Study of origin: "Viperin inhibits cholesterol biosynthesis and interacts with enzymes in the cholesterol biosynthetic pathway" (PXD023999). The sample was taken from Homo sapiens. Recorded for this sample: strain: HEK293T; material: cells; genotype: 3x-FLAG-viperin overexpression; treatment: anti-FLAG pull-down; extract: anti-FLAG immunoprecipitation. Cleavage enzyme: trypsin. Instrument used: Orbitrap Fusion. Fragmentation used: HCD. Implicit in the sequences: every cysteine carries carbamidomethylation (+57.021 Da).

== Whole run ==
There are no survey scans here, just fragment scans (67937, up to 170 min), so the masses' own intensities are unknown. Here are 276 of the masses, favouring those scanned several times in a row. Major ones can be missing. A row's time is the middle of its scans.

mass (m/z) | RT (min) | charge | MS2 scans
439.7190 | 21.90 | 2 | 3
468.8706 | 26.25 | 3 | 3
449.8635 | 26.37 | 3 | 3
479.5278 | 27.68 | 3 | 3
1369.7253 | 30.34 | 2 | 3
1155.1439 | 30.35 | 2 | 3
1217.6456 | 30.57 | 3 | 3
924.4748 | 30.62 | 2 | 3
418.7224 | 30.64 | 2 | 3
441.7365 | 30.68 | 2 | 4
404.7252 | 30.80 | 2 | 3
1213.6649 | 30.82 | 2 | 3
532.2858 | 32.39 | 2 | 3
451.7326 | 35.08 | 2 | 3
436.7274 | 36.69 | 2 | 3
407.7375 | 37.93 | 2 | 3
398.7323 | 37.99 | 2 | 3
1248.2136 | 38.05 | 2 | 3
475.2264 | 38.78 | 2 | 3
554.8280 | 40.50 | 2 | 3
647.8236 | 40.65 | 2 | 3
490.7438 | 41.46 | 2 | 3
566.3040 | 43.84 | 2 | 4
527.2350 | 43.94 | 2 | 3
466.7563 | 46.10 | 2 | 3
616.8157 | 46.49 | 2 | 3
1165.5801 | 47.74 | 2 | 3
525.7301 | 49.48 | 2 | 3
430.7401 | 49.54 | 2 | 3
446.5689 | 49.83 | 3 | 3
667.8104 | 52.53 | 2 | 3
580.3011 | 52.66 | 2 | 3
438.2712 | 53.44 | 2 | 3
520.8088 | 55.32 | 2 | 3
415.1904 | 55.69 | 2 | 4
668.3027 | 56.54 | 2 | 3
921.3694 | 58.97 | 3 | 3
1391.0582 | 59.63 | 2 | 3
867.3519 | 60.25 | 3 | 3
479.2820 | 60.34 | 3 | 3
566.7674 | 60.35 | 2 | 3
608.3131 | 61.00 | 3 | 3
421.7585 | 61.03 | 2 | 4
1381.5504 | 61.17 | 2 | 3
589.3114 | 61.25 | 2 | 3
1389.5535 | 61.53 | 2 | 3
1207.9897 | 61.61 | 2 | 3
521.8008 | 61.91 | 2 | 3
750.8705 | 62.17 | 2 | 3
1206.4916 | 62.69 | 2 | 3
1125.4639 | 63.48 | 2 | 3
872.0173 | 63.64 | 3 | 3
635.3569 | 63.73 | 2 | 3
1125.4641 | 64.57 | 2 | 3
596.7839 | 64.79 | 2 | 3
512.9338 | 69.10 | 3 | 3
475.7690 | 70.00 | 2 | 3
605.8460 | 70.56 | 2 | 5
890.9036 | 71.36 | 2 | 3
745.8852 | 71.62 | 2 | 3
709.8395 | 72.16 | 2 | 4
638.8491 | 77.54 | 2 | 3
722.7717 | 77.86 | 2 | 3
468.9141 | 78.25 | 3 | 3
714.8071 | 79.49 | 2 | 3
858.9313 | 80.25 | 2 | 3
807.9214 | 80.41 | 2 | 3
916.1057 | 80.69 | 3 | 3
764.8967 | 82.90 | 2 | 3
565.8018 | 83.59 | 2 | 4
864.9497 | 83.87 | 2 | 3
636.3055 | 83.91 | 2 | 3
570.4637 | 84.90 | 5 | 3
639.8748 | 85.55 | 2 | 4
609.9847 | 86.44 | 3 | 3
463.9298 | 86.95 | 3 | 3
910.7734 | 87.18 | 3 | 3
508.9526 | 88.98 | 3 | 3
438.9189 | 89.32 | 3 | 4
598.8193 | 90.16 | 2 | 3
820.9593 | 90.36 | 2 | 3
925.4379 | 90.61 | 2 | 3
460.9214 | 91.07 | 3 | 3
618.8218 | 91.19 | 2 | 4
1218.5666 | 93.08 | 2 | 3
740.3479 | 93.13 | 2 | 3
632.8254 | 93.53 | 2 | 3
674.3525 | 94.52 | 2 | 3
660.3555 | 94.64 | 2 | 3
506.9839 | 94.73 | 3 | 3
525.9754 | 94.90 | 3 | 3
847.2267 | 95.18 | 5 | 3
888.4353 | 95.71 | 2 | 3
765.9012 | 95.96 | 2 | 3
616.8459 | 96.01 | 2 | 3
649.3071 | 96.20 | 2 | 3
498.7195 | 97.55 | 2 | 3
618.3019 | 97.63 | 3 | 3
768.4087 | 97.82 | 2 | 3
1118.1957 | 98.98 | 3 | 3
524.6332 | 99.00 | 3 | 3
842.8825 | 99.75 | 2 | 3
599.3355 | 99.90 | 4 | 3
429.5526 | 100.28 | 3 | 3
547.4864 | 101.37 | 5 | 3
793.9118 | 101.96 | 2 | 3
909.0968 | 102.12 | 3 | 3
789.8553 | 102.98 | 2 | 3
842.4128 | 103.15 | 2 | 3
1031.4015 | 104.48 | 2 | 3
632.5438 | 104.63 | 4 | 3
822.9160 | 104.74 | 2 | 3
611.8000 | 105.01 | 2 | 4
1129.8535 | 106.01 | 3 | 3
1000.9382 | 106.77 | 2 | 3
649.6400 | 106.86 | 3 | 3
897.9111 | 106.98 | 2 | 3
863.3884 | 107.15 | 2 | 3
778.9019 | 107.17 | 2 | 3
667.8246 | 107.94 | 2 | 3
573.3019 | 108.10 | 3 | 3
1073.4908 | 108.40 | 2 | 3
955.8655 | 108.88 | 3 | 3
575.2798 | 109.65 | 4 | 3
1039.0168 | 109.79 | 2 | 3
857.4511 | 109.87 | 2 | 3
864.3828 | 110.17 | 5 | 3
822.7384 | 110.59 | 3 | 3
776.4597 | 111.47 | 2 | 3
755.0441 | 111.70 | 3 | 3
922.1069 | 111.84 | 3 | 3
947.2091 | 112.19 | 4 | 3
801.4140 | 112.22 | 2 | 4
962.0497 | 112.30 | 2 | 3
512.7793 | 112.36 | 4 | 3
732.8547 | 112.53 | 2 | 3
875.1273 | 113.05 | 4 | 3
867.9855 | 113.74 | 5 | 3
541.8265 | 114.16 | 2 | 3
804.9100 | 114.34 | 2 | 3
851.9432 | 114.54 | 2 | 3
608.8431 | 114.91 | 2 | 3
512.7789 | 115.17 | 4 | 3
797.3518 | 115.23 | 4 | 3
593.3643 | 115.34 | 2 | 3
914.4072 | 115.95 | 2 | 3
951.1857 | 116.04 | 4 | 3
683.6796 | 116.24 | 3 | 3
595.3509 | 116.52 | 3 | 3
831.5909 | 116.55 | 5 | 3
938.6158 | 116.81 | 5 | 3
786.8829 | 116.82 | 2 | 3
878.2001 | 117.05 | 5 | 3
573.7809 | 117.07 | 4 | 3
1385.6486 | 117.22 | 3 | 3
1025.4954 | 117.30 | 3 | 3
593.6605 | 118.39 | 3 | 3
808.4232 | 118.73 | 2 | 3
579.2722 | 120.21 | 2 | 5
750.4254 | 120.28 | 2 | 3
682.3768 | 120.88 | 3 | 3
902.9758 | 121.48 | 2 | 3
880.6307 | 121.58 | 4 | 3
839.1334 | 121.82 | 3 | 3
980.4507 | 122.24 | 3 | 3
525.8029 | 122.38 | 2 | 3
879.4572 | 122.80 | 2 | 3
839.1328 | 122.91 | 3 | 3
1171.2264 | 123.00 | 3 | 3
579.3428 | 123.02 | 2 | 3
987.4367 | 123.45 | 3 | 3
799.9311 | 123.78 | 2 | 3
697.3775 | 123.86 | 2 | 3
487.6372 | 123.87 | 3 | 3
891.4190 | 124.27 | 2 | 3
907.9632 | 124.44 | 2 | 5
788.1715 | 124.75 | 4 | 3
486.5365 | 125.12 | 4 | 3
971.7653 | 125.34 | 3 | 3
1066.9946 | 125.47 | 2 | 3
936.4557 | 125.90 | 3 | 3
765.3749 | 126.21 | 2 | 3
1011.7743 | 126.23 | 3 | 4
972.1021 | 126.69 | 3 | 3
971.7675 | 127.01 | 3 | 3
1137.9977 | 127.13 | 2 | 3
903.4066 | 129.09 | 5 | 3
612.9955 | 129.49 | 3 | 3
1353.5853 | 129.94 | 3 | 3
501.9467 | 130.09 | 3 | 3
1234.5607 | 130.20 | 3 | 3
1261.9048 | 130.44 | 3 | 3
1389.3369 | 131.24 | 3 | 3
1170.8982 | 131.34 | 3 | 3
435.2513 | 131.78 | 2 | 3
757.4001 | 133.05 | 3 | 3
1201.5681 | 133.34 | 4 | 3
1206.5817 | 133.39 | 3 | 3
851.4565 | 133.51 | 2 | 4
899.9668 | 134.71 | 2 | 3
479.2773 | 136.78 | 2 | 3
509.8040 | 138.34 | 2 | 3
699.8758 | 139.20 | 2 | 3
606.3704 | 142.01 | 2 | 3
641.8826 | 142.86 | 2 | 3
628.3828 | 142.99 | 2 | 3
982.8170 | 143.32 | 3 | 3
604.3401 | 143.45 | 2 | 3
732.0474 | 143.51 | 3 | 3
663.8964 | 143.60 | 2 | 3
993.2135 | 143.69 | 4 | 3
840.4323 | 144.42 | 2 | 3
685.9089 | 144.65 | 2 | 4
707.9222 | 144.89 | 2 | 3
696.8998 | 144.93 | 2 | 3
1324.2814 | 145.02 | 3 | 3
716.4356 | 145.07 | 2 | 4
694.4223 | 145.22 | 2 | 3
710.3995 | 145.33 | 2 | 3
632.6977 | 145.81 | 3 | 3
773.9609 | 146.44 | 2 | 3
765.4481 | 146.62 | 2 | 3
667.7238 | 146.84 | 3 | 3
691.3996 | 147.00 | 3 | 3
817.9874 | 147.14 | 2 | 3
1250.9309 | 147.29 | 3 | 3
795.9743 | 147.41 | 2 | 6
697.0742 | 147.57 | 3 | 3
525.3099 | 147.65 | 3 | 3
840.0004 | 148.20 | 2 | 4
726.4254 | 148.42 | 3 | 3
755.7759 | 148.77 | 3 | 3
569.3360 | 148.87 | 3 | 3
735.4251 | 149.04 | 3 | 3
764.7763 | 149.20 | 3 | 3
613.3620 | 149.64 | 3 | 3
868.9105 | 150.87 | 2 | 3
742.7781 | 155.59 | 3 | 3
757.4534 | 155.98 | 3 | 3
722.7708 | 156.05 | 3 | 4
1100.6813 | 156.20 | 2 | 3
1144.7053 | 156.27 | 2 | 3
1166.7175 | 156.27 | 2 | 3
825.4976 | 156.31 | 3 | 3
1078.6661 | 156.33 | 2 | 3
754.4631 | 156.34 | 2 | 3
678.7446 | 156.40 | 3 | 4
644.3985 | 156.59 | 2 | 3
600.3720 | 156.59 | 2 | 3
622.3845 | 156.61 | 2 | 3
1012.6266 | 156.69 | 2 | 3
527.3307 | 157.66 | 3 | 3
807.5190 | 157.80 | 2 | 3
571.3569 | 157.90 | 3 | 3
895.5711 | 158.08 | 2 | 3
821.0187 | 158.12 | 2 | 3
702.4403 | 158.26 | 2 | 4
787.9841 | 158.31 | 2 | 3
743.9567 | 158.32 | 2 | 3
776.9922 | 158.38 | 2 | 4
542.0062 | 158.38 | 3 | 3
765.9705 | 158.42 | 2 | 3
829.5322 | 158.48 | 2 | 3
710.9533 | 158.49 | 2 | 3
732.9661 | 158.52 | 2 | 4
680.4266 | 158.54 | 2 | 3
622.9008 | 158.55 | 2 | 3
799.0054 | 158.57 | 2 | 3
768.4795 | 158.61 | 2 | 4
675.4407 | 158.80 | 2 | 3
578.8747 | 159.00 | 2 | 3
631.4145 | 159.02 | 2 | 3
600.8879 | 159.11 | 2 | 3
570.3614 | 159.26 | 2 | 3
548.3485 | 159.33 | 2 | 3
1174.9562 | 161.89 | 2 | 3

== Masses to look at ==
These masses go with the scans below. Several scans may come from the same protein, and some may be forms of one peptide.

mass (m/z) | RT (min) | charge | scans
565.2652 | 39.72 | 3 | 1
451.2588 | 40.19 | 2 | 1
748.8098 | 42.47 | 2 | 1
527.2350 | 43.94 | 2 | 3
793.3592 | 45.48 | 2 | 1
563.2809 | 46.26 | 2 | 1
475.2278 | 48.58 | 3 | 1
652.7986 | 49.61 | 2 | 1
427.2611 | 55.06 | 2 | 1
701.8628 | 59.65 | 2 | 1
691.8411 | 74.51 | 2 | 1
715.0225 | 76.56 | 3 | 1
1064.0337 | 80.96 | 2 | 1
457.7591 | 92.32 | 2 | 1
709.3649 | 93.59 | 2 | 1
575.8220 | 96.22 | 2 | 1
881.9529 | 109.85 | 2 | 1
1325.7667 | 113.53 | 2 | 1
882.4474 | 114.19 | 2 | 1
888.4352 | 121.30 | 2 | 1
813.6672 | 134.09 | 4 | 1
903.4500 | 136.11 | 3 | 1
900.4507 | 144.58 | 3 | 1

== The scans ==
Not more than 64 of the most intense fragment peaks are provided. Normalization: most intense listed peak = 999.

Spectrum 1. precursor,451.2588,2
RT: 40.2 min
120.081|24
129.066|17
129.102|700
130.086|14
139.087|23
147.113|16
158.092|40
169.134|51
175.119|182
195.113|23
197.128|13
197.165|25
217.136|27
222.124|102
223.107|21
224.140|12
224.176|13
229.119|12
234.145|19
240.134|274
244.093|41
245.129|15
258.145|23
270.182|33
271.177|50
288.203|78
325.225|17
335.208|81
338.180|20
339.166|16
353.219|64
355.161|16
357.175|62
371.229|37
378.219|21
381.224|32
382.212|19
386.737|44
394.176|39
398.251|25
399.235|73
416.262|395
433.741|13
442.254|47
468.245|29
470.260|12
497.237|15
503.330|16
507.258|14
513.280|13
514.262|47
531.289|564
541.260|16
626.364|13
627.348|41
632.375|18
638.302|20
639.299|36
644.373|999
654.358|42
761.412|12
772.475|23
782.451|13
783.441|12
Suggested sequence: EKLDQLR
P(correct): 0.50
Runners-up: EKLDQIR, probability 0.50
From: T-complex protein 1 subunit alpha (TCP1, P17987) (or a close relative)
Annotation (first sequence): 644.373 (y5), 531.289 (y4), 416.262 (y3), 240.134 (b2-H2O), 175.119 (y1), 288.203 (y2), 399.235 (y3-NH3), 353.219 (b3-H2O), 357.175 (int LDQ), 271.177 (y2-NH3), 442.254 (p-H2O++), 514.262 (y4-NH3), 386.737 (y6++), 627.348 (y5-NH3), 244.093 (int DQ), 158.092 (y1-NH3), 371.229 (b3), 468.245 (b4-H2O), 398.251 (y3-H2O), 258.145 (b2), 772.475 (y6), 513.280 (y4-H2O), 626.364 (y5-H2O), 229.119 (int LD), 470.260 (int LDQL)

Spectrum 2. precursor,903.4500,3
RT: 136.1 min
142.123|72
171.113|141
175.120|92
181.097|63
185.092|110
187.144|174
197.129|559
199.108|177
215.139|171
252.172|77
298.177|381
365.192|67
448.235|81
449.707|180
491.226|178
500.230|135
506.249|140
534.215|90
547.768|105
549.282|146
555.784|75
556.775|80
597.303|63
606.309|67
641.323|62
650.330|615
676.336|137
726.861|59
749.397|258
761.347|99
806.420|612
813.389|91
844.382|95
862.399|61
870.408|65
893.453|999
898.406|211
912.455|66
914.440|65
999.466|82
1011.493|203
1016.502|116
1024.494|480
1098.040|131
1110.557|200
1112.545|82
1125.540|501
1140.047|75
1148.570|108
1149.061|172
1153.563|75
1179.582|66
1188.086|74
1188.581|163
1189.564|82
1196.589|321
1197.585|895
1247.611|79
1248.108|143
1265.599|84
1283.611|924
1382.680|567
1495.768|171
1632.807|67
Suggested sequence: LTTPTYGDLNHLVSATMSGVTTCLR
P(correct): 0.99
Runners-up: n/a
From: Tubulin beta chain (TUBB, P07437) (or a close relative)
Annotation: 893.453 (y8), 1283.611 (y12), 650.330 (y5), 806.420 (y7), 1382.680 (y13), 197.129 (b2-H2O), 1125.540 (y10), 1024.494 (y9), 298.177 (b3-H2O), 1196.589 (y11), 749.397 (y6), 199.108 (int TP), 187.144 (a2), 215.139 (b2), 1495.768 (y14), 1188.581 (y22-NH3++), 549.282 (y4), 1248.108 (y23++ isotope), 171.113 (int TP-CO), 1098.040 (y20++), 1016.502 (y19++), 1148.570 (y21++), 175.120 (y1), 1265.599 (y12-H2O), 448.235 (y3), 1247.611 (y23++), 1140.047 (y21-NH3++), 1188.086 (y22-H2O++), 1632.807 (y15), 365.192 (int LNH), 181.097 (int TP-H2O)

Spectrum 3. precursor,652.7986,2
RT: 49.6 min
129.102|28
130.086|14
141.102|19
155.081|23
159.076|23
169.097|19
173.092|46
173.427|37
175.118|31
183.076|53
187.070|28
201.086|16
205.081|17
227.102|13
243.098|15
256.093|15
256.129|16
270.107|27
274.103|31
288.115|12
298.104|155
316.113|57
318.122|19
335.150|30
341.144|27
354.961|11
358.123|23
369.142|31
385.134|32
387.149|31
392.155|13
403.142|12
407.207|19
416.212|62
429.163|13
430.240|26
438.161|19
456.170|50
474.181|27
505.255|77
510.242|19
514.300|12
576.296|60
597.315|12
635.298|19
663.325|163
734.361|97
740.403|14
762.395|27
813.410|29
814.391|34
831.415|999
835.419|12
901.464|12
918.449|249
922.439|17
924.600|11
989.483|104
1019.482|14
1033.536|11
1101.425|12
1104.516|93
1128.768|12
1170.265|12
Suggested sequence: EADASPASAGICR
P(correct): 0.99
Runners-up: n/a
From: Nuclear pore complex protein Nup85 (NUP85, Q9BW27)
Annotation: 831.415 (y8), 918.449 (y9), 663.325 (y6), 298.104 (b3-H2O), 989.483 (y10), 734.361 (y7), 1104.516 (y11), 505.255 (y4), 416.212 (y8++), 576.296 (y5), 316.113 (b3), 183.076 (b2-H2O), 456.170 (b5-H2O), 173.092 (a2), 814.391 (y8-NH3), 175.118 (y1), 369.142 (b4-H2O), 387.149 (b4), 274.103 (int DAS), 335.150 (y2), 813.410 (y8-H2O), 187.070 (int AD), 474.181 (b5), 159.076 (int AS), 169.097 (int PA), 318.122 (y2-NH3), 141.102 (int PA-CO), 407.207 (y8-H2O++), 256.129 (int ASP), 201.086 (b2), 256.093 (int DAS-H2O), 288.115 (a3)

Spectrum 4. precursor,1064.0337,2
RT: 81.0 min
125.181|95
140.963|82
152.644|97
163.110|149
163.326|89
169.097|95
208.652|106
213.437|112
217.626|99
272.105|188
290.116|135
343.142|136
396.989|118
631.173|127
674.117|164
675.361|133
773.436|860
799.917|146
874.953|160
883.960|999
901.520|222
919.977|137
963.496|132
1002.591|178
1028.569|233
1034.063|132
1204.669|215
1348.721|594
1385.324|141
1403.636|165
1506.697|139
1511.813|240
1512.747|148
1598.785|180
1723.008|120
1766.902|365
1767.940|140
Suggested sequence: MASAPASYGSTTTKPMGLLSR
P(correct): 0.90
Runners-up: n/a
From: Sec1 family domain-containing protein 1 (SCFD1, Q8WVM8)
Annotation: 883.960 (y17++), 773.436 (y7), 1348.721 (y13), 1766.902 (y17), 1511.813 (y14), 901.520 (y8), 1204.669 (y11), 272.105 (b3-H2O), 1002.591 (y9), 874.953 (y17-H2O++), 799.917 (y15++), 343.142 (b4-H2O), 290.116 (b3), 169.097 (int AP)

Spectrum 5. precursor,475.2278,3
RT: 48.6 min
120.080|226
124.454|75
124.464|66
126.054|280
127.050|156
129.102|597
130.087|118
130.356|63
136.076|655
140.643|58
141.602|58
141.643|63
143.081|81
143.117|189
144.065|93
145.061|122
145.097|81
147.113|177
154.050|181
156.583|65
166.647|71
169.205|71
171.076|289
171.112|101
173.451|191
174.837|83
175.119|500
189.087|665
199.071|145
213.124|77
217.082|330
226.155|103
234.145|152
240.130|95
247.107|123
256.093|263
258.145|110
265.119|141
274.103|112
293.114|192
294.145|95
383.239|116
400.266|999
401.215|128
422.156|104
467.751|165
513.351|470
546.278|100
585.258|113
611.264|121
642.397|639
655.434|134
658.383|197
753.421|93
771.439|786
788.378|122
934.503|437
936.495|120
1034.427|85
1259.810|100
Suggested sequence: SEGSEYEEIPKR
P(correct): 0.85
Runners-up: SEGSEYEELPKR, probability 0.10
From: Protein PRRC2A (PRRC2A, P48634) (or a close relative)
Annotation (first sequence): 400.266 (y3), 771.439 (y6), 189.087 (a2), 136.076 (imm Y), 642.397 (y5), 175.119 (y1), 513.351 (y4), 934.503 (y7), 217.082 (b2), 256.093 (b3-H2O), 293.114 (int EY), 467.751 (y7++), 127.050 (int GS-H2O), 199.071 (b2-H2O), 265.119 (int EY-CO), 145.061 (int GS), 383.239 (y3-NH3), 274.103 (b3), 422.156 (int EYE), 226.155 (int PK), 753.421 (y6-H2O)

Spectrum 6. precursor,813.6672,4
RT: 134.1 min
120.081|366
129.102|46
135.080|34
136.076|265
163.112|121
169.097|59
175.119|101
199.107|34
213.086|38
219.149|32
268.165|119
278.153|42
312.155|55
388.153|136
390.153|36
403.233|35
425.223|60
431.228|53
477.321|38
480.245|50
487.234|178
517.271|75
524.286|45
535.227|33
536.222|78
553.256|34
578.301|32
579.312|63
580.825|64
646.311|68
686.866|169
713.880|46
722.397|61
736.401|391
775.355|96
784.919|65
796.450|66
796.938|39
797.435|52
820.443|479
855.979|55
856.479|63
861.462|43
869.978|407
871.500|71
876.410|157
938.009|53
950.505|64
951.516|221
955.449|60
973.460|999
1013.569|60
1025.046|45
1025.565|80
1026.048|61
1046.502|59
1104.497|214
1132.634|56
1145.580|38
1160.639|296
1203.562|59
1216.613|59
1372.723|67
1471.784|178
Suggested sequence: LLLHSDRDPIPDVPAVYFVMPTEENIDR
P(correct): 0.99
Runners-up: n/a
From: Sec1 family domain-containing protein 1 (SCFD1, Q8WVM8)
Annotation: 973.460 (y8), 820.443 (b15++), 869.978 (b16++), 736.401 (b13++), 120.081 (imm F), 1160.639 (b10), 136.076 (imm Y), 951.516 (b17++), 1104.497 (y9), 487.234 (y8++), 1471.784 (b13), 686.866 (b12++), 876.410 (y7), 268.165 (int VPA), 175.119 (y1), 775.355 (y6), 517.271 (y4), 646.311 (y5), 1372.723 (b12), 784.919 (b14++), 580.825 (b10++), 950.505 (b8), 579.312 (int PDVPAV), 955.449 (y8-H2O), 1203.562 (y10), 1046.502 (y18++), 169.097 (int PA), 312.155 (int PDV), 431.228 (int PAVY), 480.245 (int PDVPA), 1025.046 (b18++), 524.286 (b9++), 861.462 (b16-NH3++), 213.086 (int DP), 477.321 (b4), 403.233 (y3), 199.107 (int PT), 578.301 (int PAVYF)

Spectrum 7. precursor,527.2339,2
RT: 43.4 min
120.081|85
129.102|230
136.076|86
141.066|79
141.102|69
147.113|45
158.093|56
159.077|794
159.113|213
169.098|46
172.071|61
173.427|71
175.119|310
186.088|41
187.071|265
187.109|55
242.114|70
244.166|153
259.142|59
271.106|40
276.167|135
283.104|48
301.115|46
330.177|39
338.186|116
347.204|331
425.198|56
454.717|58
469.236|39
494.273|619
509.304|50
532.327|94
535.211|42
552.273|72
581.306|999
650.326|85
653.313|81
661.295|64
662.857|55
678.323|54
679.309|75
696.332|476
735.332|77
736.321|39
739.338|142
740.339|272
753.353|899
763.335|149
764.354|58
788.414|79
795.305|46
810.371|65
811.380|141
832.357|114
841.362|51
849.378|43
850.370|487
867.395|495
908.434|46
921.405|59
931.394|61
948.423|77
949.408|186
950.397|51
Suggested sequence: DANGN(+0.98)SFATR
P(correct): 0.99
Runners-up: n/a
From: Small ribosomal subunit protein eS4, X isoform (RPS4X, P62701) (or a close relative)
Annotation: 581.306 (y5), 753.353 (y7), 159.077 (a2), 494.273 (y4), 867.395 (y8), 850.370 (y8-NH3), 696.332 (y6), 347.204 (y3), 175.119 (y1), 187.071 (b2), 276.167 (y2), 120.081 (imm F), 679.309 (y6-NH3), 172.071 (int NG), 259.142 (y2-NH3), 921.405 (y9-NH3), 425.198 (y8-H2O++), 158.093 (y1-NH3), 678.323 (y6-H2O), 283.104 (b3-H2O), 301.115 (b3), 849.378 (y8-H2O), 186.088 (int AN), 330.177 (y3-NH3), 736.321 (y7-NH3)

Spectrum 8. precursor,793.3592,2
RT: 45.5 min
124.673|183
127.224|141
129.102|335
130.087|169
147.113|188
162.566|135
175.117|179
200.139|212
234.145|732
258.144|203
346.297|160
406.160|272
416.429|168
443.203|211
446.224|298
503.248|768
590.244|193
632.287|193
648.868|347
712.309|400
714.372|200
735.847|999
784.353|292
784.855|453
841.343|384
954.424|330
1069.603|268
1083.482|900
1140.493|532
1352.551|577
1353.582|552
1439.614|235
Suggested sequence: DGGGRGPDELEGPDSK
P(correct): 0.99
Runners-up: n/a
From: Protein PRRC2A (PRRC2A, P48634)
Annotation: 735.847 (y15++), 1083.482 (b11), 503.248 (y5), 234.145 (y2), 1352.551 (b14), 1140.493 (b12), 784.855 (p-NH3++), 712.309 (b8), 841.343 (b9), 129.102 (y1-H2O), 954.424 (b10), 446.224 (y4), 784.353 (p-H2O++), 1439.614 (b15), 443.203 (b5), 632.287 (y6), 147.113 (y1), 130.087 (y1-NH3)

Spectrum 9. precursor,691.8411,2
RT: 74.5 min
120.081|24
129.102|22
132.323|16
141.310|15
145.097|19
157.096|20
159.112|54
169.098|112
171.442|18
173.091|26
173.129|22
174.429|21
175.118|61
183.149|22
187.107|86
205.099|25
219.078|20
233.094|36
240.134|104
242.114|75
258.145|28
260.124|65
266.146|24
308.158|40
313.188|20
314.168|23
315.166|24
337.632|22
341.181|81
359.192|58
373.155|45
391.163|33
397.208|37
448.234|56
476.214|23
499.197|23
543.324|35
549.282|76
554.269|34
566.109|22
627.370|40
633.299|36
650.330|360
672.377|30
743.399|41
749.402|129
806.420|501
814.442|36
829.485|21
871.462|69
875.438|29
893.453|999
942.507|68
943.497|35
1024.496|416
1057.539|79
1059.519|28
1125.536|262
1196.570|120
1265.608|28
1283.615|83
Against scan 2, the neutral mass is about 1325.66 Da lighter. Shared peaks include scan 2's y5, y6, y7, y8, y9, y10, y11 and y12.
Suggested sequence: VSATMSGVTTCLR
P(correct): 0.99
Runners-up: n/a
From: Tubulin beta chain (TUBB, P07437) (or a close relative)
Annotation: 893.453 (y8), 806.420 (y7), 1024.496 (y9), 650.330 (y5), 1125.536 (y10), 749.402 (y6), 1196.570 (y11), 169.098 (b2-H2O), 240.134 (b3-H2O), 187.107 (b2), 1283.615 (y12), 341.181 (b4-H2O), 549.282 (y4), 242.114 (int SAT-H2O), 260.124 (int SAT), 175.118 (y1), 359.192 (b4), 448.234 (y3), 159.112 (a2), 233.094 (int TM), 633.299 (y5-NH3), 554.269 (y10-H2O++), 391.163 (int SATM), 875.438 (y8-H2O), 1265.608 (y12-H2O), 258.145 (b3), 173.091 (int AT), 205.099 (int TM-CO), 476.214 (int TTCL), 129.102 (int GV-CO), 219.078 (int MS), 157.096 (int GV), 145.097 (int AT-CO)

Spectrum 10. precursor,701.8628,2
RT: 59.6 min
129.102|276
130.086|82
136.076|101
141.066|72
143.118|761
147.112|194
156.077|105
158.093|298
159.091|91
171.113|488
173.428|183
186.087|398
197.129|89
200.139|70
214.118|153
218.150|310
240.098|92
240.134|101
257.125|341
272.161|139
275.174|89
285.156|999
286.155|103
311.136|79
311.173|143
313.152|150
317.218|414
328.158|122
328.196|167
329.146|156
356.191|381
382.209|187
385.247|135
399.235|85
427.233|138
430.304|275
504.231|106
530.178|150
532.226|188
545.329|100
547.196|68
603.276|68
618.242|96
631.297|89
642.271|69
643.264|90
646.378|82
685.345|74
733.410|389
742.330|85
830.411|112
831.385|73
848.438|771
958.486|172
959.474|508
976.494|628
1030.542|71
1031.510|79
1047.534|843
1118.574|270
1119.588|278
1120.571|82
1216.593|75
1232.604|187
Suggested sequence: AVNAAQDSTDLVAK
P(correct): 0.99
Runners-up: n/a
From: T-complex protein 1 subunit alpha (TCP1, P17987)
Annotation: 285.156 (b3), 1047.534 (y10), 848.438 (y8), 143.118 (a2), 976.494 (y9), 959.474 (y9-NH3), 171.113 (b2), 317.218 (y3), 186.087 (int NA), 733.410 (y7), 356.191 (b4), 257.125 (int NAA), 218.150 (y2), 158.093 (int NA-CO), 129.102 (y1-H2O), 430.304 (y4), 1118.574 (y11), 147.112 (y1), 1232.604 (y12), 958.486 (y9-H2O), 328.196 (a4), 214.118 (int VN), 427.233 (b5), 545.329 (y5), 399.235 (a5), 646.378 (y6), 130.086 (y1-NH3), 200.139 (y2-H2O)

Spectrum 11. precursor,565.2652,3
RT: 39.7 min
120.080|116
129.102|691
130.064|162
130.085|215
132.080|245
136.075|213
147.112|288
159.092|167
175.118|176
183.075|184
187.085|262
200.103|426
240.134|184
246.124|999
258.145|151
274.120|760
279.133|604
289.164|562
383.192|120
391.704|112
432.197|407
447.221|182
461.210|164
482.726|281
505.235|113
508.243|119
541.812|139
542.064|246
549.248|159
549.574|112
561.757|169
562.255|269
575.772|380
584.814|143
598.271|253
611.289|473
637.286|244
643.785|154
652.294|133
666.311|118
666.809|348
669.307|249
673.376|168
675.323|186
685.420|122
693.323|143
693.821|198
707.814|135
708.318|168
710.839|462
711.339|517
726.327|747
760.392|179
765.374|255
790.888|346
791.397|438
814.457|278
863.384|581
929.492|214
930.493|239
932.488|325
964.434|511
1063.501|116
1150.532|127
Suggested sequence: SWAQASVTHGAHGDGGR
P(correct): 0.99
Runners-up: n/a
From: Protein PRRC2A (PRRC2A, P48634)
Annotation: 246.124 (a2), 274.120 (b2), 726.327 (y8), 863.384 (y9), 289.164 (y3), 711.339 (y15++ isotope), 964.434 (y10), 611.289 (y13++), 710.839 (y15++), 200.103 (int AQ), 432.197 (y9++), 575.772 (y12++), 666.809 (y14-NH3++), 482.726 (y10++), 598.271 (y6), 669.307 (y7), 637.286 (b13-NH3++), 675.323 (y14++), 240.134 (int ASV-H2O), 175.118 (y1), 708.318 (y8-H2O), 159.092 (imm W), 461.210 (y5), 258.145 (int ASV), 1150.532 (y12), 666.311 (y14-H2O++), 1063.501 (y11)

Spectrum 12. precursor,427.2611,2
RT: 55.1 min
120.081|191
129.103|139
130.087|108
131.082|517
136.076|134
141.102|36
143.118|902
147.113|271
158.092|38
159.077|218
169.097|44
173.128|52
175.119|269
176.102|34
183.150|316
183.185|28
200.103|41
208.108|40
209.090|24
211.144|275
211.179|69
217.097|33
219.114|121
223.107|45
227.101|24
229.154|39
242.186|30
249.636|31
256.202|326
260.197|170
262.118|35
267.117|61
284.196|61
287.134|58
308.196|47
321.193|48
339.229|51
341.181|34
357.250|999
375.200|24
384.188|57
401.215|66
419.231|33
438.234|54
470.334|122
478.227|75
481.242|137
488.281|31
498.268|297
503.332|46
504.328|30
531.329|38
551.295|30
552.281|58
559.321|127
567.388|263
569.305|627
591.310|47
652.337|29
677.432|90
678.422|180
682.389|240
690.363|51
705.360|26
Suggested sequence: SAQPLPLK
P(correct): 0.99
Runners-up: n/a
From: Apoptotic chromatin condensation inducer in the nucleus (ACIN1, Q9UKV3)
Annotation: 357.250 (y3), 131.082 (a2), 147.113 (y1), 567.388 (y5), 159.077 (b2), 678.422 (y6-NH3), 260.197 (y2), 129.103 (y1-H2O), 470.334 (y4), 130.087 (y1-NH3), 284.196 (y5++), 287.134 (b3), 384.188 (b4), 308.196 (int PLP), 242.186 (y2-H2O)

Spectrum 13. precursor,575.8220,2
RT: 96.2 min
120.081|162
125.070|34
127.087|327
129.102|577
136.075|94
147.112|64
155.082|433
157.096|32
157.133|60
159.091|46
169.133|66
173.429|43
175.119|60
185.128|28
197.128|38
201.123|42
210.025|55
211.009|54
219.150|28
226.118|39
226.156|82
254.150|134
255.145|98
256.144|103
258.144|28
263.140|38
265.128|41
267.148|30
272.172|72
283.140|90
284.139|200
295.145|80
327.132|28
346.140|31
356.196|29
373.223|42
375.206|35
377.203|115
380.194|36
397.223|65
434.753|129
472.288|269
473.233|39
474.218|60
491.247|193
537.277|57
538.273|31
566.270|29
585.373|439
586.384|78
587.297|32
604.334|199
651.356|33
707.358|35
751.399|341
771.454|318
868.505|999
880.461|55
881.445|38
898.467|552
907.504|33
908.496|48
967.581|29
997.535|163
Suggested sequence: GN(-17.03)KPWISLPR
P(correct): 0.70
Runners-up: n/a
From: Small ribosomal subunit protein eS4, X isoform (RPS4X, P62701) (or a close relative), if the peptide is right
Annotation: 868.505 (y7), 585.373 (y5), 771.454 (y6), 472.288 (y4), 434.753 (y7++), 255.145 (a3), 283.140 (b3), 272.172 (y2), 397.223 (int PWI), 175.119 (y1), 159.091 (imm W), 265.128 (b3-H2O), 380.194 (b4), 566.270 (b5)

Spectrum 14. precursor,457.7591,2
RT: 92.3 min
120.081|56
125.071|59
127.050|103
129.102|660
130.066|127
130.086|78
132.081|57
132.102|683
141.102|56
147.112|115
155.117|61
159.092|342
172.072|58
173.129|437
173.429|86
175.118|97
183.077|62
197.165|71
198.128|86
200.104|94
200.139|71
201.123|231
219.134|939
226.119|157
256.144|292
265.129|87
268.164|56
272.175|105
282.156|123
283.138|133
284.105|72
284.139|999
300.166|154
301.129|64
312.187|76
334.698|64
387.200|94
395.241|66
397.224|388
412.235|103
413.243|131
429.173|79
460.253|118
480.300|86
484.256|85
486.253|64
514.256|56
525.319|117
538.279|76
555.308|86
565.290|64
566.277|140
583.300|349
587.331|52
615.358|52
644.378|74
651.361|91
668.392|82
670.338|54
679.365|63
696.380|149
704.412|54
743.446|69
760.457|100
Suggested sequence: GNKPWISL
P(correct): 0.99
Runners-up: n/a
From: Small ribosomal subunit protein eS4, X isoform (RPS4X, P62701) (or a close relative)
Annotation: 284.139 (int PW), 219.134 (y2), 132.102 (y1), 397.224 (b4), 583.300 (b5), 159.092 (imm W), 256.144 (int PW-CO), 201.123 (y2-H2O), 300.166 (b3), 696.380 (b6), 566.277 (b5-NH3), 283.138 (b3-NH3), 282.156 (b3-H2O), 525.319 (int KPWI), 272.175 (a3), 412.235 (int KPW), 387.200 (int WIS), 555.308 (a5), 484.256 (int PWIS), 668.392 (a6), 743.446 (y6), 565.290 (b5-H2O), 172.072 (b2)

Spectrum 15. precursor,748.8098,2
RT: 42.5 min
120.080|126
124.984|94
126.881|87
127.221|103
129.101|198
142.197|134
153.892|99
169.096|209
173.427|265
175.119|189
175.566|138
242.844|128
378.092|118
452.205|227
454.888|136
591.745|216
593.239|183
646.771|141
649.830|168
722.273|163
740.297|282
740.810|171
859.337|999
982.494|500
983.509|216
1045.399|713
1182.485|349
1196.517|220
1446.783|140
Suggested sequence: WQHWHEECER
P(correct): 0.99
Runners-up: n/a
From: Nuclear pore complex protein Nup85 (NUP85, Q9BW27)
Annotation: 859.337 (y6), 1045.399 (y7), 1182.485 (y8), 740.297 (p-NH3++), 452.205 (b3), 591.745 (y8++), 175.119 (y1), 593.239 (y4), 722.273 (y5), 646.771 (y9-H2O++)

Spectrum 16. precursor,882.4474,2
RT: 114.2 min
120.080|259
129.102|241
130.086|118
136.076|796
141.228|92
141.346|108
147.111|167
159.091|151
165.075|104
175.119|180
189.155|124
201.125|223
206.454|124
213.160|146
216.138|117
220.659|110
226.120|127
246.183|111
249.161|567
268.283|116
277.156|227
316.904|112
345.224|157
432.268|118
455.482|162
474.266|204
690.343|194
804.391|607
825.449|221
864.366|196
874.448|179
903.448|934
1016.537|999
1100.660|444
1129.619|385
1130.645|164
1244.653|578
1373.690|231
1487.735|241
Suggested sequence: YINEN(+0.98)LIVNTDELGR
P(correct): 0.99
Runners-up: n/a
From: T-complex protein 1 subunit alpha (TCP1, P17987)
Annotation: 1016.537 (y9), 903.448 (y8), 136.076 (imm Y), 804.391 (y7), 1244.653 (y11), 249.161 (a2), 1129.619 (y10), 1487.735 (y13), 1373.690 (y12), 277.156 (b2), 474.266 (y4), 690.343 (y6), 175.119 (y1), 345.224 (y3), 213.160 (int IV)

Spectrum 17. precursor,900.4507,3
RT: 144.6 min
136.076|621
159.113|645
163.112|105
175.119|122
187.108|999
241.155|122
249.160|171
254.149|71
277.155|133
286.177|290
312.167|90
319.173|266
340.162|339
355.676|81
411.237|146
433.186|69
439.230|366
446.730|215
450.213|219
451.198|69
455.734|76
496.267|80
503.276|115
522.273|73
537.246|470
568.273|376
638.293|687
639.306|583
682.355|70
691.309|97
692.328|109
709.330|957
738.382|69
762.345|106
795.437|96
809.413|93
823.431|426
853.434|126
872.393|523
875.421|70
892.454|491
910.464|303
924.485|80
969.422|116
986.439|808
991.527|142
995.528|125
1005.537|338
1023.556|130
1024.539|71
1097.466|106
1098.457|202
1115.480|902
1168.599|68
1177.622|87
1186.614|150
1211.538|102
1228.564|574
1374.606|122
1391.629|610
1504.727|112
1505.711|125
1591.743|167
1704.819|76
Suggested sequence: SVVPGGGAVEAALSIYLENYATSMGSR
P(correct): 0.99
Runners-up: n/a
From: T-complex protein 1 subunit alpha (TCP1, P17987)
Annotation: 187.108 (b2), 709.330 (y7), 1115.480 (y10), 986.439 (y9), 638.293 (y6), 159.113 (a2), 136.076 (imm Y), 1391.629 (y12), 1228.564 (y11), 872.393 (y8), 537.246 (y5), 439.230 (int PGGGAV), 340.162 (int PGGGA), 286.177 (b3), 319.173 (y3), 450.213 (y4), 1098.457 (y10-NH3), 249.160 (int IY-CO), 1591.743 (y14), 277.155 (int IY), 1374.606 (y12-NH3), 175.119 (y1), 1097.466 (y10-H2O), 1211.538 (y11-NH3), 1177.622 (b14-H2O), 924.485 (b11), 1704.819 (y15), 254.149 (int VPG), 433.186 (y4-NH3)

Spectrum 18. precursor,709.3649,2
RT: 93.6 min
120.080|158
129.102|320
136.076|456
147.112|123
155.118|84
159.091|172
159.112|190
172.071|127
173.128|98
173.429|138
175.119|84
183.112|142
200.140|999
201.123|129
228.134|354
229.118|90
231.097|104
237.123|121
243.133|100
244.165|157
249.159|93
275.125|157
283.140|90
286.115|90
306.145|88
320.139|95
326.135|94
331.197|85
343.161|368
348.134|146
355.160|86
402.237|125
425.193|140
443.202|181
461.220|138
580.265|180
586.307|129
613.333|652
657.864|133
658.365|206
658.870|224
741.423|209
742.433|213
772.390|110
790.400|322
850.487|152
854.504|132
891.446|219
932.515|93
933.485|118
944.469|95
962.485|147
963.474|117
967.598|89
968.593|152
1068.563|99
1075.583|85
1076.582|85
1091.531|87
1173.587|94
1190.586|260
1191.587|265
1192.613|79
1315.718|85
Suggested sequence: NIDLATPLHHTW
P(correct): 0.99
Runners-up: n/a
From: Sec1 family domain-containing protein 1 (SCFD1, Q8WVM8)
Annotation: 200.140 (a2), 343.161 (b3), 228.134 (b2), 790.400 (y6), 1191.587 (y10 isotope), 1190.586 (y10), 891.446 (y7), 443.202 (y3), 580.265 (y4), 159.091 (imm W), 962.485 (y8), 425.193 (y3-H2O), 586.307 (int PLHHT), 772.390 (y6-H2O), 944.469 (y8-H2O), 326.135 (b3-NH3), 306.145 (y2)

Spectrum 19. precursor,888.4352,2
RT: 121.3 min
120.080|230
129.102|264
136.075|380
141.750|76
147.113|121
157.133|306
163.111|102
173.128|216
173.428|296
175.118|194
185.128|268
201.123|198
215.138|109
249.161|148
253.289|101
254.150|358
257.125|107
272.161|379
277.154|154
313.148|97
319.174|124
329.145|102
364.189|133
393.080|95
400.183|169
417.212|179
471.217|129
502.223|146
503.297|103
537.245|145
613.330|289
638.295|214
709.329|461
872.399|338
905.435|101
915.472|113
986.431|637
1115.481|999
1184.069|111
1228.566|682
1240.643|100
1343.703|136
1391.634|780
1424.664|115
Compared with scan 17, the neutral mass is about 923.47 Da lighter. The peaks in common include that scan's y5, y6, y7, y8, y9, y10, y11 and y12.
Suggested sequence: ALSIYLENYATSMGSR
P(correct): 0.99
Runners-up: n/a
From: T-complex protein 1 subunit alpha (TCP1, P17987)
Annotation: 1115.481 (y10), 1391.634 (y12), 1228.566 (y11), 986.431 (y9), 709.329 (y7), 136.075 (imm Y), 272.161 (b3), 254.150 (b3-H2O), 872.399 (y8), 157.133 (a2), 185.128 (b2), 173.128 (int LS-CO), 638.295 (y6), 201.123 (int LS), 175.118 (y1), 277.154 (int IY), 249.161 (int IY-CO), 537.245 (y5), 364.189 (int SIY), 319.174 (y3)

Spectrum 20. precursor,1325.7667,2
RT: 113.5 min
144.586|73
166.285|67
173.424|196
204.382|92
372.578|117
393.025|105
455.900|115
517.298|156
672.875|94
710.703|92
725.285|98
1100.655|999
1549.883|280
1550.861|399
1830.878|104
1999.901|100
Suggested sequence: IAAFIAMVGILSIVAQTAFLSILMR picked at isotope +1
P(correct): 0.50
Runners-up: n/a
From: Hippocampus abundant transcript-like protein 1 (MFSD14B, Q5SR56), if the peptide is right
Annotation: 1100.655 (b11), 1549.883 (y14)

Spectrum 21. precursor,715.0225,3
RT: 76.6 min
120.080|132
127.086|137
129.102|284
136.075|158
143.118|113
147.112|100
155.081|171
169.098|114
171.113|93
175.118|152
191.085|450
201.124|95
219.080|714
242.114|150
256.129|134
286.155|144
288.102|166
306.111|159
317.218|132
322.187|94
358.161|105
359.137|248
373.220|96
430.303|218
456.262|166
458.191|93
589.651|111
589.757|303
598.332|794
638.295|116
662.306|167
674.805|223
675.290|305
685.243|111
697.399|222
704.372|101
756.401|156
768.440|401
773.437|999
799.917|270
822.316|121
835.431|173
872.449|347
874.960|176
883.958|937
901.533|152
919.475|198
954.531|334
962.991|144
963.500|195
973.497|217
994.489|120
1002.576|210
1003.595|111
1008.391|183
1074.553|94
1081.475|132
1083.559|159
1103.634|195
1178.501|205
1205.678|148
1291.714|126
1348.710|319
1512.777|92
Relative to scan 4, the neutral mass is about 15.99 Da heavier. Shared peaks include that scan's y7, y8, y9, y13, y15++ and y17++. Shifted by that mass: that scan's b3 to 306.111.
Suggested sequence: M(+15.99)ASAPASYGSTTTKPMGLLSR
P(correct): 0.99
Runners-up: n/a
From: Sec1 family domain-containing protein 1 (SCFD1, Q8WVM8)
Annotation: 773.437 (y7), 883.958 (y17++), 219.080 (b2), 191.085 (a2), 1348.710 (y13), 799.917 (y15++), 359.137 (b4-H2O), 1002.576 (y9), 919.475 (y18++), 963.500 (y19++ isotope), 1103.634 (y10), 874.960 (y17-H2O++), 835.431 (y16++), 155.081 (b2-CH4SO), 288.102 (b3-H2O), 306.111 (b3), 136.075 (imm Y), 756.401 (y14++), 175.118 (y1), 901.533 (y8), 242.114 (b3-CH4SO), 962.991 (y19++), 256.129 (int SAP), 1291.714 (y12), 169.098 (int AP), 143.118 (int GL-CO), 201.124 (int LS), 171.113 (int GL)
Probable co-eluting peptide: IEDVTPIPSDSTR (2+, m/z 715.36): 358.161 (b3), 662.306 (y6), 872.449 (y8), 973.497 (y9)

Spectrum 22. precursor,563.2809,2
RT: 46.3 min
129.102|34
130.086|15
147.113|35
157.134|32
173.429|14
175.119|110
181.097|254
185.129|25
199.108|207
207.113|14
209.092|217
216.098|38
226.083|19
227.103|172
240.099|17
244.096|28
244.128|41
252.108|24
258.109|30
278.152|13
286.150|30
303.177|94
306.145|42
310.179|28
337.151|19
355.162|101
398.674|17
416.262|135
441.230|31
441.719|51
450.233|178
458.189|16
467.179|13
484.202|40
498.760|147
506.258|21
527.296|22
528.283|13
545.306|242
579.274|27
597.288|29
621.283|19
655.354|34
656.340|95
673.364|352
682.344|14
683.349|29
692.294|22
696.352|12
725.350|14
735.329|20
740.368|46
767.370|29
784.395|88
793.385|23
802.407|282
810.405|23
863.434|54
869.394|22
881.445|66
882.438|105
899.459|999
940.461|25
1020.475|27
Suggested sequence: EPPEQELQR
P(correct): 0.99
Runners-up: n/a
From: Retinitis pigmentosa 9 protein (RP9, Q8TA86)
Annotation: 899.459 (y7), 673.364 (y5), 802.407 (y6), 545.306 (y4), 209.092 (b2-H2O), 199.108 (a2), 450.233 (y7++), 227.103 (b2), 498.760 (y8++), 416.262 (y3), 175.119 (y1), 882.438 (y7-NH3), 355.162 (int PEQ), 656.340 (y5-NH3), 303.177 (y2), 784.395 (y6-H2O), 881.445 (y7-H2O), 441.719 (y7-NH3++), 306.145 (b3-H2O), 484.202 (int PEQE), 655.354 (y5-H2O), 441.230 (y7-H2O++), 286.150 (y2-NH3), 258.109 (int EQ), 597.288 (int PEQEL), 692.294 (b6-H2O), 527.296 (y4-H2O), 337.151 (int PEQ-H2O), 240.099 (int EQ-H2O), 725.350 (int PEQELQ), 528.283 (y4-NH3)

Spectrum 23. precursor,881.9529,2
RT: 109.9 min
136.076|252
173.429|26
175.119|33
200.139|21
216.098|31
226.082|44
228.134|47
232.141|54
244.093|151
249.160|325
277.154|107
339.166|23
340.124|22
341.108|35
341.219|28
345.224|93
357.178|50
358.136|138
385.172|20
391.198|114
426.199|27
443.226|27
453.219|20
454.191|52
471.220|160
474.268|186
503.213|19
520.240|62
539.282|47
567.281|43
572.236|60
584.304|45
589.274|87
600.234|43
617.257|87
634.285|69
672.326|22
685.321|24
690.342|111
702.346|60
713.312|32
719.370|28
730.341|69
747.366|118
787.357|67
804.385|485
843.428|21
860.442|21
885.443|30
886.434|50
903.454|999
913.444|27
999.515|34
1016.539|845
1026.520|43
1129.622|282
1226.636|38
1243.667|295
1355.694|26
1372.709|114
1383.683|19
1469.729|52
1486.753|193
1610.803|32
Compared with scan 16, the neutral mass is about 0.99 Da lighter. The peaks in common include scan 16's y1, y3, y4, y6, y7, y8, y9 and y10. Shifted by that mass: scan 16's y11 to 1243.667, y12 to 1372.709, y13 to 1486.753.
Suggested sequence: YINENLIVNTDELGR
P(correct): 0.99
Runners-up: n/a
From: T-complex protein 1 subunit alpha (TCP1, P17987)
Annotation: 903.454 (y8), 1016.539 (y9), 804.385 (y7), 249.160 (a2), 1243.667 (y11), 1129.622 (y10), 136.076 (imm Y), 1486.753 (y13), 474.268 (y4), 471.220 (int INEN), 244.093 (int NE), 358.136 (int NEN), 747.366 (b6), 1372.709 (y12), 391.198 (b3), 690.342 (y6), 277.154 (b2), 345.224 (y3), 617.257 (b5-NH3), 730.341 (b6-NH3), 634.285 (b5), 787.357 (y7-NH3), 520.240 (b4), 232.141 (y2), 1469.729 (y13-NH3), 886.434 (y8-NH3), 357.178 (int INE), 228.134 (int IN), 226.082 (int NE-H2O), 1226.636 (y11-NH3), 999.515 (y9-NH3), 175.119 (y1), 216.098 (int NT), 885.443 (y8-H2O), 341.219 (int NLI), 719.370 (a6), 443.226 (y8-H2O++), 1355.694 (y12-NH3), 339.166 (int INE-H2O), 672.326 (y6-H2O), 340.124 (int NEN-H2O), 200.139 (int IN-CO), 843.428 (b7-NH3), 503.213 (b4-NH3)

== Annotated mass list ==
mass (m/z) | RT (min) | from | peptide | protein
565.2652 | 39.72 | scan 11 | SWAQASVTHGAHGDGGR | PRRC2A
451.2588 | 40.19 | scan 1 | EKLDQLR (I or L uncertain) | TCP1 (or a close relative)
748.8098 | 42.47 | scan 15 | WQHWHEECER | NUP85
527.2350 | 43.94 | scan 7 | DANGN(+0.98)SFATR | RPS4X (or a close relative)
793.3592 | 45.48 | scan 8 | DGGGRGPDELEGPDSK | PRRC2A
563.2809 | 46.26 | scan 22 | EPPEQELQR | RP9
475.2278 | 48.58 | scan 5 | SEGSEYEEIPKR | PRRC2A (or a close relative)
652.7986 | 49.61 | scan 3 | EADASPASAGICR | NUP85
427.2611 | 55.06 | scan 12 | SAQPLPLK | ACIN1
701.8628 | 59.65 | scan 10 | AVNAAQDSTDLVAK | TCP1
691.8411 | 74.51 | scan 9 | VSATMSGVTTCLR | TUBB (or a close relative)
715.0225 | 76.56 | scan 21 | M(+15.99)ASAPASYGSTTTKPMGLLSR | SCFD1
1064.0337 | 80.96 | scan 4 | MASAPASYGSTTTKPMGLLSR | SCFD1
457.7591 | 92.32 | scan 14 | GNKPWISL | RPS4X (or a close relative)
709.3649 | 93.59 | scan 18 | NIDLATPLHHTW | SCFD1
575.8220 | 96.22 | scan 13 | GN(-17.03)KPWISLPR (uncertain) | RPS4X (or a close relative), if the peptide is right
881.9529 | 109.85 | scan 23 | YINENLIVNTDELGR | TCP1
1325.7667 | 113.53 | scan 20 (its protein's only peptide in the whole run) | IAAFIAMVGILSIVAQTAFLSILMR picked at isotope +1 (uncertain) | MFSD14B, if the peptide is right (rests on one peptide)
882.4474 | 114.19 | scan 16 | YINEN(+0.98)LIVNTDELGR | TCP1
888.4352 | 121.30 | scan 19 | ALSIYLENYATSMGSR | TCP1
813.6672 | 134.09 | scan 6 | LLLHSDRDPIPDVPAVYFVMPTEENIDR | SCFD1
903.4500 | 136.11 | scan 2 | LTTPTYGDLNHLVSATMSGVTTCLR | TUBB (or a close relative)
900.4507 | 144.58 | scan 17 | SVVPGGGAVEAALSIYLENYATSMGSR | TCP1

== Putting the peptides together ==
- Scans 1, 10, 16, 17, 19 and 23: 5 peptides of T-complex protein 1 subunit alpha (TCP1, P17987). These scans cover residues 131-145, 258-264, 407-433 and 453-466 of its 556 residues. 1 of the peptides could also come from a close relative.
- Scans 2 and 9: 2 peptides of Tubulin beta chain (TUBB, P07437). These scans cover residues 217-241 of its 444 residues. Each could also come from a close relative.
- Scans 3 and 15: 2 peptides of Nuclear pore complex protein Nup85 (NUP85, Q9BW27). These scans cover residues 219-231 and 258-267 of its 656 residues.
- Scans 4, 6, 18 and 21: 3 peptides of Sec1 family domain-containing protein 1 (SCFD1, Q8WVM8). These scans cover residues 74-101, 264-275 and 502-522 of its 642 residues.
- Scans 5, 8 and 11: 3 peptides of Protein PRRC2A (PRRC2A, P48634). These scans cover residues 141-157, 209-224 and 1089-1100 of its 2157 residues. 1 of the peptides could also come from a close relative.
- Scans 7 and 14: 2 peptides of Small ribosomal subunit protein eS4, X isoform (RPS4X, P62701). These scans cover residues 212-221 and 231-238 of its 263 residues. Each could also come from a close relative. Scan 13 may belong here too.